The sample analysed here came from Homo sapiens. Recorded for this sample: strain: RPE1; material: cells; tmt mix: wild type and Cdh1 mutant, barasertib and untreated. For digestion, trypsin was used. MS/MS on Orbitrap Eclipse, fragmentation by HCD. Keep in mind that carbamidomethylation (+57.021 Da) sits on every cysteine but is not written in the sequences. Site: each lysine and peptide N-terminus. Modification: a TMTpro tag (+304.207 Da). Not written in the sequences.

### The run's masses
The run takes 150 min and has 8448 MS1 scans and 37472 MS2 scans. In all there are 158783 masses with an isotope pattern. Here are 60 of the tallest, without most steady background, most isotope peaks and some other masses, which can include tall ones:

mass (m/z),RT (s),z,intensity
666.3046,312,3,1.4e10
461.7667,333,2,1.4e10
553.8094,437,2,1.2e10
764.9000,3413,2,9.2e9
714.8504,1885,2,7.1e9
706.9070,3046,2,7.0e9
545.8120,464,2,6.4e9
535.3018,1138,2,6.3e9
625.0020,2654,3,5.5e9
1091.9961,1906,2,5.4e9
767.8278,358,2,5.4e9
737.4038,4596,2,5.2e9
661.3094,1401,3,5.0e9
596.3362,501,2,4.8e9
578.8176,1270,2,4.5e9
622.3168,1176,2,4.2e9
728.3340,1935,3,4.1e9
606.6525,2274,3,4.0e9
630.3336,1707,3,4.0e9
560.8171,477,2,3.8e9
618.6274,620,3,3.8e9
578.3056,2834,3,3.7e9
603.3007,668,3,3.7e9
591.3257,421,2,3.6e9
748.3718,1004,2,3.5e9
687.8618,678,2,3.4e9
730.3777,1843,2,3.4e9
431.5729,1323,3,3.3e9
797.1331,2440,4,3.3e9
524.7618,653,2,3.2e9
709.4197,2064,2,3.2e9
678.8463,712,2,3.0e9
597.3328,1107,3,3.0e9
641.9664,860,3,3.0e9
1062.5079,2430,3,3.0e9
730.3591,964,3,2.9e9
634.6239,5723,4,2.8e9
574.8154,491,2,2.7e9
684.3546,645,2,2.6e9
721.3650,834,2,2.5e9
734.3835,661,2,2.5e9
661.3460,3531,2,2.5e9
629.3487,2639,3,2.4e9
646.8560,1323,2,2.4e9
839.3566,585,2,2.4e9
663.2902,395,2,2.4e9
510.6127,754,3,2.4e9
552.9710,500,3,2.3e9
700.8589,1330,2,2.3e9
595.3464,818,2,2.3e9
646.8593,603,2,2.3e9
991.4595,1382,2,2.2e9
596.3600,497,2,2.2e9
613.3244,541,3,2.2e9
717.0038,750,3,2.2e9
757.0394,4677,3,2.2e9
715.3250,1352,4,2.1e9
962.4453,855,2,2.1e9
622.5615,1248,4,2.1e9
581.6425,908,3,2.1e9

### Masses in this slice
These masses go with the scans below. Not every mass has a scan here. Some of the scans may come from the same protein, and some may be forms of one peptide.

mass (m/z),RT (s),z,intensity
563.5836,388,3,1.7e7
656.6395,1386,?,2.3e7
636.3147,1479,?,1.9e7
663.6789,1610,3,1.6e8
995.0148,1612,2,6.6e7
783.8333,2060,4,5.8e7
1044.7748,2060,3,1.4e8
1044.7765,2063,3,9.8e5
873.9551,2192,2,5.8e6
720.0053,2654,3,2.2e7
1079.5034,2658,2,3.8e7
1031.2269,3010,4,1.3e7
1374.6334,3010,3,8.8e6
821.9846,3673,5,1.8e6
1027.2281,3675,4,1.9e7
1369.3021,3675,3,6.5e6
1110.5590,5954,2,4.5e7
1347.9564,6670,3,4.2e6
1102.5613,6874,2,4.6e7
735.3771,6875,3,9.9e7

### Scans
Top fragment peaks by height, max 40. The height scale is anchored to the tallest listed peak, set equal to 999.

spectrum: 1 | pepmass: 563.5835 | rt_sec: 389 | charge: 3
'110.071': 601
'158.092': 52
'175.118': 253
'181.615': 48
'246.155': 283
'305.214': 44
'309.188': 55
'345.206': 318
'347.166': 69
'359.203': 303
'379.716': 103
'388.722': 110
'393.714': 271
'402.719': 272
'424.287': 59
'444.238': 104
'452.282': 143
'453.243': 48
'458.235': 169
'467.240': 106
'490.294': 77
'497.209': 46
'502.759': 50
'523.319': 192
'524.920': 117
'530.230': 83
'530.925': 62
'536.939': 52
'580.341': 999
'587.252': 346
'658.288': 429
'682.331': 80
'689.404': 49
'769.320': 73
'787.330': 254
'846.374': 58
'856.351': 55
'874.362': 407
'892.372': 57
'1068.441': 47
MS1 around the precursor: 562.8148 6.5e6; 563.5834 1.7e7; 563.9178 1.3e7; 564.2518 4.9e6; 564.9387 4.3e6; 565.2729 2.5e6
Annotation:
| m/z | ion |
|---|---|
| 175.118 | y1 |
| 347.166 | y3 |
| 452.282 | b1 |
| 523.319 | b2 |
| 580.341 | b3 |
| 359.203 | b4++ |
| 402.719 | b5++ |
| 467.240 | b6++ |
| 502.759 | b7++ |
| 158.092 | y1-NH3 |
| 530.230 | y6-H3PO4 |
| 587.252 | y7-H3PO4 |
| 658.288 | y8-H3PO4 |
| 787.330 | y9-H3PO4 |
| 874.362 | y10-H3PO4 |
| 1068.441 | y12-H3PO4 |
| 393.714 | b5-H2O++ |
| 458.235 | b6-H2O++ |
| 424.287 | a1 |
| 530.925 | precursor-H3PO4+++ |
| 110.071 | imm. H |
| 305.214 | cleaved tag |
ID: FAGHSEAGGGS[Phospho]GDR
Confidence in the match: 99%
From: Serine/threonine-protein kinase PAK 4 (PAK4, O96013)

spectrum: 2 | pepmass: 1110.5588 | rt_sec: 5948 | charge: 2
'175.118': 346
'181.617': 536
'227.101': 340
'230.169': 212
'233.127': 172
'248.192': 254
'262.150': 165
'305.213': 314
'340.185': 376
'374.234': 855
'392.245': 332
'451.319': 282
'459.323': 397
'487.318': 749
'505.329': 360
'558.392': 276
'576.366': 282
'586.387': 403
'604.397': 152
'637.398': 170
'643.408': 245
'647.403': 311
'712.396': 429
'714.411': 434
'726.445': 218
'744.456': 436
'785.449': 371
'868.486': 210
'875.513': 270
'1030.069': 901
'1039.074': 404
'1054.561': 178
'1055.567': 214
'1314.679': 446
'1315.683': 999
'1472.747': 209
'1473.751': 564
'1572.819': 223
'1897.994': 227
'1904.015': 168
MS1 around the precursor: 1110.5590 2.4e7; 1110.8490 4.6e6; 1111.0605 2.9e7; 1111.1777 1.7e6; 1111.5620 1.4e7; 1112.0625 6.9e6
Annotation:
| m/z | ion |
|---|---|
| 175.118 | y1 |
| 262.150 | y2 |
| 714.411 | y6 |
| 785.449 | y7 |
| 392.245 | b1 |
| 505.329 | b2 |
| 604.397 | b3 |
| 868.486 | y8-CH4SO |
| 1054.561 | y9-CH4SO |
| 1314.679 | y11-CH4SO |
| 487.318 | b2-H2O |
| 586.387 | b3-H2O |
| 643.408 | b4-H2O |
| 744.456 | b5-H3PO4 |
| 340.185 | PEL internal |
| 305.213 | cleaved tag |
| 1055.567 | y9-CH4SO M+1 |
ID: SLVGT[Phospho]PYWM[Oxidation]APELISR
Confidence in the match: 80%
Alternatives: S[Phospho]LVGTPYWM[Oxidation]APELISR (prob. 20%)
Localization is not certain.
From: Serine/threonine-protein kinase PAK 4 (PAK4, O96013)

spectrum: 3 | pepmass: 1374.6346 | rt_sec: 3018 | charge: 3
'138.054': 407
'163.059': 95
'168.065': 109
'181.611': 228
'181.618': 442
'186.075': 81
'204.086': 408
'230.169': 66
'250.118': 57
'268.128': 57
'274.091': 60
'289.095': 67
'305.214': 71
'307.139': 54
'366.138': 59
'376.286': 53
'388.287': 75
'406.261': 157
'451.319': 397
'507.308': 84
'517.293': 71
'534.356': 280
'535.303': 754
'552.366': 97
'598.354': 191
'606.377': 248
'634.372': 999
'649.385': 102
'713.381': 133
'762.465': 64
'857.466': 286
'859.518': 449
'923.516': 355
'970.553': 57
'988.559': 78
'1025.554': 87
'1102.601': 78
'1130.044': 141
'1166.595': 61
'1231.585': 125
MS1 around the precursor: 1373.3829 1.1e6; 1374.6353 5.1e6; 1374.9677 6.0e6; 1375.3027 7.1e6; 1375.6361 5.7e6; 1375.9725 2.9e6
Annotation:
| m/z | ion |
|---|---|
| 451.319 | y1 |
| 598.354 | y2 |
| 713.381 | y3 |
| 923.516 | y5 |
| 1166.595 | y7 |
| 406.261 | b1 |
| 535.303 | b2 |
| 634.372 | b3 |
| 534.356 | y2-CH4SO |
| 649.385 | y3-CH4SO |
| 762.465 | y4-CH4SO |
| 859.518 | y5-CH4SO |
| 988.559 | y6-CH4SO |
| 1102.601 | y7-CH4SO |
| 517.293 | b2-H2O |
| 857.466 | b6-H3PO4 |
| 1025.554 | b8-H3PO4 |
| 507.308 | a2 |
| 606.377 | a3 |
| 289.095 | CQ internal |
| 305.214 | cleaved tag |
ID: TEVPGS[Phospho]PAGTEGNCQEATGPSTVDTQNEPLDM[Oxidation]K
Confidence in the match: 85%
Alternatives: something unlisted (prob. 15%)
From: Leucine-rich repeat flightless-interacting protein 1 (LRRFIP1, Q32MZ4)

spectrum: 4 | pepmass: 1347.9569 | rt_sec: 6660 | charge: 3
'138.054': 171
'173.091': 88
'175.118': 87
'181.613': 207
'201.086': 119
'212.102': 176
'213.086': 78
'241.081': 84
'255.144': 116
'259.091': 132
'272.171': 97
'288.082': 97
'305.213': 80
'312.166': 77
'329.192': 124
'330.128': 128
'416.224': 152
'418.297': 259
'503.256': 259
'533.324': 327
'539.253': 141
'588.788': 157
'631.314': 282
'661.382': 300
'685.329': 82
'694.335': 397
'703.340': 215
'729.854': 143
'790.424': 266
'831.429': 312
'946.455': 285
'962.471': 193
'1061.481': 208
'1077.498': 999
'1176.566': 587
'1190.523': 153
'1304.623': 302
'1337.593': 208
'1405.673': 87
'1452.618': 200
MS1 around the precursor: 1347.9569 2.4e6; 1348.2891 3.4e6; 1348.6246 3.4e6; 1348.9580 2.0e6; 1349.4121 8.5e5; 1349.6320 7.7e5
Annotation:
| m/z | ion |
|---|---|
| 175.118 | y1 |
| 272.171 | y2 |
| 329.192 | y3 |
| 416.224 | y4 |
| 503.256 | y5 |
| 631.314 | y6 |
| 831.429 | y8 |
| 946.455 | y9 |
| 1061.481 | y10 |
| 1190.523 | y11 |
| 1337.593 | y12 |
| 1452.618 | y13 |
| 418.297 | b1 |
| 533.324 | b2 |
| 661.382 | b3 |
| 790.424 | b4 |
| 962.471 | b6 |
| 1077.498 | b7 |
| 1176.566 | b8 |
| 1304.623 | b9 |
| 1405.673 | b10 |
| 255.144 | y2-NH3 |
| 312.166 | y3-NH3 |
| 173.091 | TA internal |
| 201.086 | AE internal |
| 241.081 | EE-H2O internal |
| 259.091 | EE internal |
| 288.082 | GDD internal |
| 330.128 | DDV internal |
| 305.213 | cleaved tag |
ID: LDQEGDDVQTAAEEVLADGDTLDFEDDTVQSSGPR
Confidence in the match: 99%
From: Leucine-rich repeat flightless-interacting protein 1 (LRRFIP1, Q32MZ4)

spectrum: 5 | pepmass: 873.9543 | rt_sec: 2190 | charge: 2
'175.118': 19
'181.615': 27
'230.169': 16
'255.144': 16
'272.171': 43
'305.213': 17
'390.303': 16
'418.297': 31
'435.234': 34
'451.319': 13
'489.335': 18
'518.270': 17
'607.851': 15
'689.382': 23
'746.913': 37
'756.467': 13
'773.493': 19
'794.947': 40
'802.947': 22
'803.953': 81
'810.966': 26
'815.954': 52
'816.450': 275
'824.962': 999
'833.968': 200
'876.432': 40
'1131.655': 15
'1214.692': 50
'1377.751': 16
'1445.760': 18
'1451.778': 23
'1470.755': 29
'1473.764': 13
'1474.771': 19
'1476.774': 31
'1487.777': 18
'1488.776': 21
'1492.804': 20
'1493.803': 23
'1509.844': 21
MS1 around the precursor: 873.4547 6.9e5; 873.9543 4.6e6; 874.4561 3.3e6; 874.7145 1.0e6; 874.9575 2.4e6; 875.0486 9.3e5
Annotation:
| m/z | ion |
|---|---|
| 175.118 | y1 |
| 272.171 | y2 |
| 435.234 | y3 |
| 418.297 | b1 |
| 489.335 | b2 |
| 773.493 | b5 |
| 1131.655 | b8 |
| 255.144 | y2-NH3 |
| 518.270 | y4-H3PO4 |
| 876.432 | y7-H3PO4 |
| 756.467 | b5-NH3 |
| 1214.692 | b9-H3PO4 |
| 607.851 | b9-H3PO4++ |
| 1377.751 | b10-H3PO4 |
| 689.382 | b10-H3PO4++ |
| 390.303 | a1 |
| 824.962 | precursor-H3PO4++ |
| 305.213 | cleaved tag |
ID: LAAGRPFNT[Phospho]YPR
Confidence in the match: 99%
From: Serine/threonine-protein kinase PAK 4 (PAK4, O96013)

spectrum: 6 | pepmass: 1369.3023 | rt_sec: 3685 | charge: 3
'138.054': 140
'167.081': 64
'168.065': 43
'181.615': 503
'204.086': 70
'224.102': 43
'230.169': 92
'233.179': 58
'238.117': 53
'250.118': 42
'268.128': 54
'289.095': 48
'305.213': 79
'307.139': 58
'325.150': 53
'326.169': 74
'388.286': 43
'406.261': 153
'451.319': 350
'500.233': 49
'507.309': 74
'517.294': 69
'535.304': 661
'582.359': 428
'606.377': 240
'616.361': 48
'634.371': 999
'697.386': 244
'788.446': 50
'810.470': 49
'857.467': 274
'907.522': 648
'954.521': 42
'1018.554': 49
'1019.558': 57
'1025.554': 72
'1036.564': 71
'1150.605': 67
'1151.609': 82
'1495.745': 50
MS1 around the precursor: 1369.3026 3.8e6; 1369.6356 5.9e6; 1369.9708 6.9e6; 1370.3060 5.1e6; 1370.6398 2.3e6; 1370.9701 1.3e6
Against scan 3, the neutral mass is about 16.00 Da lighter. Recurring here: scan 3's b1, b2, b3 and y1. Moved by the same mass: scan 3's y2 to 582.359, y3 to 697.386, y5 to 907.522, y7 to 1150.605.
Annotation:
| m/z | ion |
|---|---|
| 451.319 | y1 |
| 582.359 | y2 |
| 697.386 | y3 |
| 810.470 | y4 |
| 907.522 | y5 |
| 1036.564 | y6 |
| 1150.605 | y7 |
| 406.261 | b1 |
| 535.304 | b2 |
| 634.371 | b3 |
| 788.446 | b5 |
| 1018.554 | y6-H2O |
| 517.294 | b2-H2O |
| 616.361 | b3-H2O |
| 857.467 | b6-H3PO4 |
| 954.521 | b7-H3PO4 |
| 1025.554 | b8-H3PO4 |
| 507.309 | a2 |
| 606.377 | a3 |
| 289.095 | CQ internal |
| 326.169 | EVP internal |
| 500.233 | PSTVD internal |
| 305.213 | cleaved tag |
| 1019.558 | y6-H2O M+1 |
| 1151.609 | y7 M+1 |
ID: TEVPGS[Phospho]PAGTEGNCQEATGPSTVDTQNEPLDMK
Confidence in the match: 85%
Alternatives: something unlisted (prob. 15%)
From: Leucine-rich repeat flightless-interacting protein 1 (LRRFIP1, Q32MZ4)

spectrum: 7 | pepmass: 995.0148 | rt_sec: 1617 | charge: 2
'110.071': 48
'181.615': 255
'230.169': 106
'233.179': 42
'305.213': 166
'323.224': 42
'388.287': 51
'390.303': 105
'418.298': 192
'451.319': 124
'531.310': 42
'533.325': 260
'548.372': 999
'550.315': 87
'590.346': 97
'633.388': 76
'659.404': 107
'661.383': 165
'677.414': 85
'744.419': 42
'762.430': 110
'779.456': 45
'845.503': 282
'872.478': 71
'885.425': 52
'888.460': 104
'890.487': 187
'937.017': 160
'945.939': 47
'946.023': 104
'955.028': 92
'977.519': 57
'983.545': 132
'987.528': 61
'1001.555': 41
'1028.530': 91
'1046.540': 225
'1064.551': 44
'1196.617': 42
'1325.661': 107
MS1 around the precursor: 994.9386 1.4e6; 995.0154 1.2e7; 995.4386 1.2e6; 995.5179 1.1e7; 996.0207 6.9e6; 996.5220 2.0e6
Annotation:
| m/z | ion |
|---|---|
| 451.319 | y1 |
| 548.372 | y2 |
| 677.414 | y3 |
| 845.503 | y5 |
| 418.298 | b1 |
| 533.325 | b2 |
| 590.346 | b3 |
| 661.383 | b4 |
| 762.430 | b5 |
| 890.487 | b6 |
| 977.519 | b7 |
| 659.404 | y3-H2O |
| 1001.555 | y7-H3PO4 |
| 744.419 | b5-H2O |
| 872.478 | b6-H2O |
| 1046.540 | b8-H3PO4 |
| 390.303 | a1 |
| 633.388 | a4 |
| 946.023 | precursor-H3PO4++ |
| 305.213 | cleaved tag |
ID: IDGATQSS[Phospho]PAEPK
Confidence in the match: 98%
From: Leucine-rich repeat flightless-interacting protein 1 (LRRFIP1, Q32MZ4)

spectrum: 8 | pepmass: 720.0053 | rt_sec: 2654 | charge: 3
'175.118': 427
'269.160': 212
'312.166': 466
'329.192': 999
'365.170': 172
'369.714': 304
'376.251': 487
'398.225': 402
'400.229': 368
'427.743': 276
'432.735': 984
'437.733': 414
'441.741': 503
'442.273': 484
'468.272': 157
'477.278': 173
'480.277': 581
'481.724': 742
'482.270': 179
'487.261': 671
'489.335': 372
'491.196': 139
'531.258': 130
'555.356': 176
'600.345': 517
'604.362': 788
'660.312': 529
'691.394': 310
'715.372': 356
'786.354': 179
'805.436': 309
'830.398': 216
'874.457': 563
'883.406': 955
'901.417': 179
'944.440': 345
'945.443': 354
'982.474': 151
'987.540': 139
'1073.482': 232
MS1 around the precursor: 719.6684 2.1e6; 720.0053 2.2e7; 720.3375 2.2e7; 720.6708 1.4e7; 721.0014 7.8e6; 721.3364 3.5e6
Annotation:
| m/z | ion |
|---|---|
| 175.118 | y1 |
| 329.192 | y3 |
| 400.229 | y4 |
| 487.261 | y5 |
| 600.345 | y6 |
| 715.372 | y7 |
| 830.398 | y8 |
| 944.440 | y9 |
| 1073.482 | y10 |
| 376.251 | b1 |
| 489.335 | b2 |
| 604.362 | b3 |
| 691.394 | b4 |
| 805.436 | b5 |
| 312.166 | y3-NH3 |
| 786.354 | y15-H3PO4++ |
| 874.457 | b6-H3PO4 |
| 987.540 | b7-H3PO4 |
| 945.443 | y9 M+1 |
ID: ALDSNS[Phospho]LENDDLSAPGR
Confidence in the match: 99%
From: Leucine-rich repeat flightless-interacting protein 1 (LRRFIP1, Q32MZ4)

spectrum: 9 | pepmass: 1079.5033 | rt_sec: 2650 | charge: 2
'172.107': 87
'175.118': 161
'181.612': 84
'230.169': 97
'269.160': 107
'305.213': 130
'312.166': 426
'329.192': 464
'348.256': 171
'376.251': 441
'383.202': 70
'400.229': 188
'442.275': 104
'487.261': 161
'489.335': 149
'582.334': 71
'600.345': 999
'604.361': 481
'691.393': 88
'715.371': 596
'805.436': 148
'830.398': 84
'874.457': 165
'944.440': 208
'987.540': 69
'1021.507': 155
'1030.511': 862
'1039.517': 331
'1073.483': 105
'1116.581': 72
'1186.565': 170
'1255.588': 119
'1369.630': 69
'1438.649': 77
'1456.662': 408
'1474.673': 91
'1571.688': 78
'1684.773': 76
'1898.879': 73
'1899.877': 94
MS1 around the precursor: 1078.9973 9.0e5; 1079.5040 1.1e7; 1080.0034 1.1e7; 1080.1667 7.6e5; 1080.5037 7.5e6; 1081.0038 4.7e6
Same neutral mass as scan 8, in a different charge state and at about the same time. The peaks in common include that scan's y3, y4, y5, y6, y7, y8, y9 and y10.
Annotation:
| m/z | ion |
|---|---|
| 175.118 | y1 |
| 329.192 | y3 |
| 400.229 | y4 |
| 487.261 | y5 |
| 600.345 | y6 |
| 715.371 | y7 |
| 830.398 | y8 |
| 944.440 | y9 |
| 1073.483 | y10 |
| 1186.565 | y11 |
| 376.251 | b1 |
| 489.335 | b2 |
| 604.361 | b3 |
| 691.393 | b4 |
| 805.436 | b5 |
| 312.166 | y3-NH3 |
| 383.202 | y4-NH3 |
| 582.334 | y6-H2O |
| 1255.588 | y12-H3PO4 |
| 1369.630 | y13-H3PO4 |
| 1456.662 | y14-H3PO4 |
| 1571.688 | y15-H3PO4 |
| 1684.773 | y16-H3PO4 |
| 874.457 | b6-H3PO4 |
| 987.540 | b7-H3PO4 |
| 1116.581 | b8-H3PO4 |
| 348.256 | a1 |
| 1030.511 | precursor-H3PO4++ |
| 305.213 | cleaved tag |
ID: ALDSNS[Phospho]LENDDLSAPGR
Confidence in the match: 99%
From: Leucine-rich repeat flightless-interacting protein 1 (LRRFIP1, Q32MZ4)

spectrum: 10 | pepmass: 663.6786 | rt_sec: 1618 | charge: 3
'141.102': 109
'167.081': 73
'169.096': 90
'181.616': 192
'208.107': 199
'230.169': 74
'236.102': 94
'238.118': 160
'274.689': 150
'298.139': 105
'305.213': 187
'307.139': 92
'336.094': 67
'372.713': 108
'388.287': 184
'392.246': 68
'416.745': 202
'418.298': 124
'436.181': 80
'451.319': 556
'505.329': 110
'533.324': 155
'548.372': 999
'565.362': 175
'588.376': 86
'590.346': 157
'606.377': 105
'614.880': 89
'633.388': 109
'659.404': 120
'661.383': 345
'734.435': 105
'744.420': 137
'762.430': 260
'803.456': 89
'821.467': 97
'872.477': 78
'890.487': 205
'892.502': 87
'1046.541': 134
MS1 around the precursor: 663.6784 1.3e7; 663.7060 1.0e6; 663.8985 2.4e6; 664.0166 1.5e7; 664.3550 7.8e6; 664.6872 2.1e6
Same neutral mass as scan 7, at another charge and at about the same time. Recurring here: that scan's b1, b2, b3, b4, b5, b6, y1 and y2.
Annotation:
| m/z | ion |
|---|---|
| 451.319 | y1 |
| 548.372 | y2 |
| 274.689 | y2++ |
| 418.298 | b1 |
| 533.324 | b2 |
| 590.346 | b3 |
| 661.383 | b4 |
| 762.430 | b5 |
| 890.487 | b6 |
| 659.404 | y3-H2O |
| 744.420 | b5-H2O |
| 872.477 | b6-H2O |
| 1046.541 | b8-H3PO4 |
| 505.329 | a2 |
| 633.388 | a4 |
| 734.435 | a5 |
| 141.102 | PA-CO internal |
| 169.096 | PA internal |
| 298.139 | PAE internal |
| 336.094 | S[Phospho]PA internal |
| 305.213 | cleaved tag |
ID: IDGATQSS[Phospho]PAEPK
Confidence in the match: 85%
Alternatives: IDGATQS[Phospho]SPAEPK (prob. 15%)
Localization is not certain.
From: Leucine-rich repeat flightless-interacting protein 1 (LRRFIP1, Q32MZ4)

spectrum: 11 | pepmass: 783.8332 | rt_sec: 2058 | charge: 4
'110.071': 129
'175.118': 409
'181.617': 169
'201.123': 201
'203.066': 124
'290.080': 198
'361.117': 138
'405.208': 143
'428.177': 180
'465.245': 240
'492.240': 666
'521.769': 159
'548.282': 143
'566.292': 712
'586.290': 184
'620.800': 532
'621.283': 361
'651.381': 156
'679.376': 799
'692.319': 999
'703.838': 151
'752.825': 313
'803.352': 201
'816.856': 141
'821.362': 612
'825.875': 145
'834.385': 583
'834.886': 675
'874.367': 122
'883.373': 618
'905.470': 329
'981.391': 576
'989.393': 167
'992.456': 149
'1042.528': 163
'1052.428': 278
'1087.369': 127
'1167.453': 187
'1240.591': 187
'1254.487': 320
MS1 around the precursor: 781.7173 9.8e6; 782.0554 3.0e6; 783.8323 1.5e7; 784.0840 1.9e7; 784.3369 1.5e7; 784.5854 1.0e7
Annotation:
| m/z | ion |
|---|---|
| 175.118 | y1 |
| 405.208 | y3 |
| 492.240 | y4 |
| 621.283 | y5 |
| 692.319 | y6 |
| 821.362 | y7 |
| 981.391 | y8 |
| 1052.428 | y9 |
| 1167.453 | y10 |
| 1254.487 | y11 |
| 465.245 | b1 |
| 566.292 | b2 |
| 679.376 | b3 |
| 905.470 | b5 |
| 1042.528 | b6 |
| 521.769 | b6++ |
| 586.290 | b7++ |
| 883.373 | b12++ |
| 803.352 | y7-H2O |
| 548.282 | b2-H2O |
| 1240.591 | b8-H3PO4 |
| 620.800 | b8-H3PO4++ |
| 752.825 | b10-H2O++ |
| 816.856 | b11-H2O++ |
| 834.385 | b12-H3PO4++ |
| 874.367 | b12-H2O++ |
| 651.381 | a3 |
| 201.123 | IS internal |
| 203.066 | SD internal |
| 290.080 | CE internal |
| 361.117 | ACE internal |
| 428.177 | PSQD internal |
| 110.071 | imm. H |
| 834.886 | b12-H3PO4++ M+1 |
ID: CTLPEHES[Phospho]PSQDISDACEAESTER
Confidence in the match: 98%
From: Leucine-rich repeat flightless-interacting protein 1 (LRRFIP1, Q32MZ4)

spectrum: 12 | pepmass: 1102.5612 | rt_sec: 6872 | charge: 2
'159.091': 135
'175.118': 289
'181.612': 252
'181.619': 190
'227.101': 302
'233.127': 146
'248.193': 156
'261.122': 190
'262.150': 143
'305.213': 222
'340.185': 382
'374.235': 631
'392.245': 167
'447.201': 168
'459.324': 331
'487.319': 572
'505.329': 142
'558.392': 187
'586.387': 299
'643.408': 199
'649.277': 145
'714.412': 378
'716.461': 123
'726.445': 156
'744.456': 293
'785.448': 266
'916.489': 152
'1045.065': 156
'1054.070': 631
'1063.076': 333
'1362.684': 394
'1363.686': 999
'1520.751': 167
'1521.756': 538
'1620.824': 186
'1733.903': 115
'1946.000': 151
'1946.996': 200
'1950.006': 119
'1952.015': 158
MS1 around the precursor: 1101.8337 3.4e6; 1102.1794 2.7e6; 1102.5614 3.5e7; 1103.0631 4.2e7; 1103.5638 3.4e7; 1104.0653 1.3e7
Annotation:
| m/z | ion |
|---|---|
| 175.118 | y1 |
| 262.150 | y2 |
| 714.412 | y6 |
| 785.448 | y7 |
| 916.489 | y8 |
| 1362.684 | y11 |
| 1520.751 | y13 |
| 487.319 | b2-H3PO4 |
| 586.387 | b3-H3PO4 |
| 643.408 | b4-H3PO4 |
| 744.456 | b5-H3PO4 |
| 340.185 | PEL internal |
| 447.201 | PYW internal |
| 649.277 | PYWMA internal |
| 159.091 | imm. W |
| 305.213 | cleaved tag |
ID: S[Phospho]LVGTPYWMAPELISR
Confidence in the match: 99%
From: Serine/threonine-protein kinase PAK 4 (PAK4, O96013)

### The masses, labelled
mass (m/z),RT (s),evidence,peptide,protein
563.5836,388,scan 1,FAGHSEAGGGS[Phospho]GDR,PAK4
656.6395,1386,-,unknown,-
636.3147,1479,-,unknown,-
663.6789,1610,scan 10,IDGATQSS[Phospho]PAEPK (site uncertain),LRRFIP1
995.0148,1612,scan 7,IDGATQSS[Phospho]PAEPK,LRRFIP1
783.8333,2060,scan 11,CTLPEHES[Phospho]PSQDISDACEAESTER,LRRFIP1
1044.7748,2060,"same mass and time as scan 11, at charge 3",CTLPEHES[Phospho]PSQDISDACEAESTER,LRRFIP1
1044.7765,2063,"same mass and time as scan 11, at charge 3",CTLPEHES[Phospho]PSQDISDACEAESTER,LRRFIP1
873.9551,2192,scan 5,LAAGRPFNT[Phospho]YPR,PAK4
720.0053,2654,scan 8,ALDSNS[Phospho]LENDDLSAPGR,LRRFIP1
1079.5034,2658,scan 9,ALDSNS[Phospho]LENDDLSAPGR,LRRFIP1
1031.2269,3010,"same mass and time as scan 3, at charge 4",TEVPGS[Phospho]PAGTEGNCQEATGPSTVDTQNEPLDM[Oxidation]K,LRRFIP1
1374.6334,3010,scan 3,TEVPGS[Phospho]PAGTEGNCQEATGPSTVDTQNEPLDM[Oxidation]K,LRRFIP1
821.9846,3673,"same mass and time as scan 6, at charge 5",TEVPGS[Phospho]PAGTEGNCQEATGPSTVDTQNEPLDMK,LRRFIP1
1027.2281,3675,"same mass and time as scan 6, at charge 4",TEVPGS[Phospho]PAGTEGNCQEATGPSTVDTQNEPLDMK,LRRFIP1
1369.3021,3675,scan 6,TEVPGS[Phospho]PAGTEGNCQEATGPSTVDTQNEPLDMK,LRRFIP1
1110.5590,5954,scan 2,SLVGT[Phospho]PYWM[Oxidation]APELISR (site uncertain),PAK4
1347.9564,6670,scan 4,LDQEGDDVQTAAEEVLADGDTLDFEDDTVQSSGPR,LRRFIP1
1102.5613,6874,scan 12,S[Phospho]LVGTPYWMAPELISR,PAK4
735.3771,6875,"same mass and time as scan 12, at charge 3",S[Phospho]LVGTPYWMAPELISR,PAK4

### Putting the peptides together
- Scans 1, 2, 5 and 12: 3 peptides of Serine/threonine-protein kinase PAK 4 (PAK4, O96013). These scans cover residues 138-151, 199-210 and 474-489 of its 591 residues.
- Scans 3, 4, 6, 7, 8, 9, 10 and 11: 5 peptides of Leucine-rich repeat flightless-interacting protein 1 (LRRFIP1, Q32MZ4). These scans cover residues 516-548, 656-690, 707-719, 726-749 and 763-779 of its 808 residues.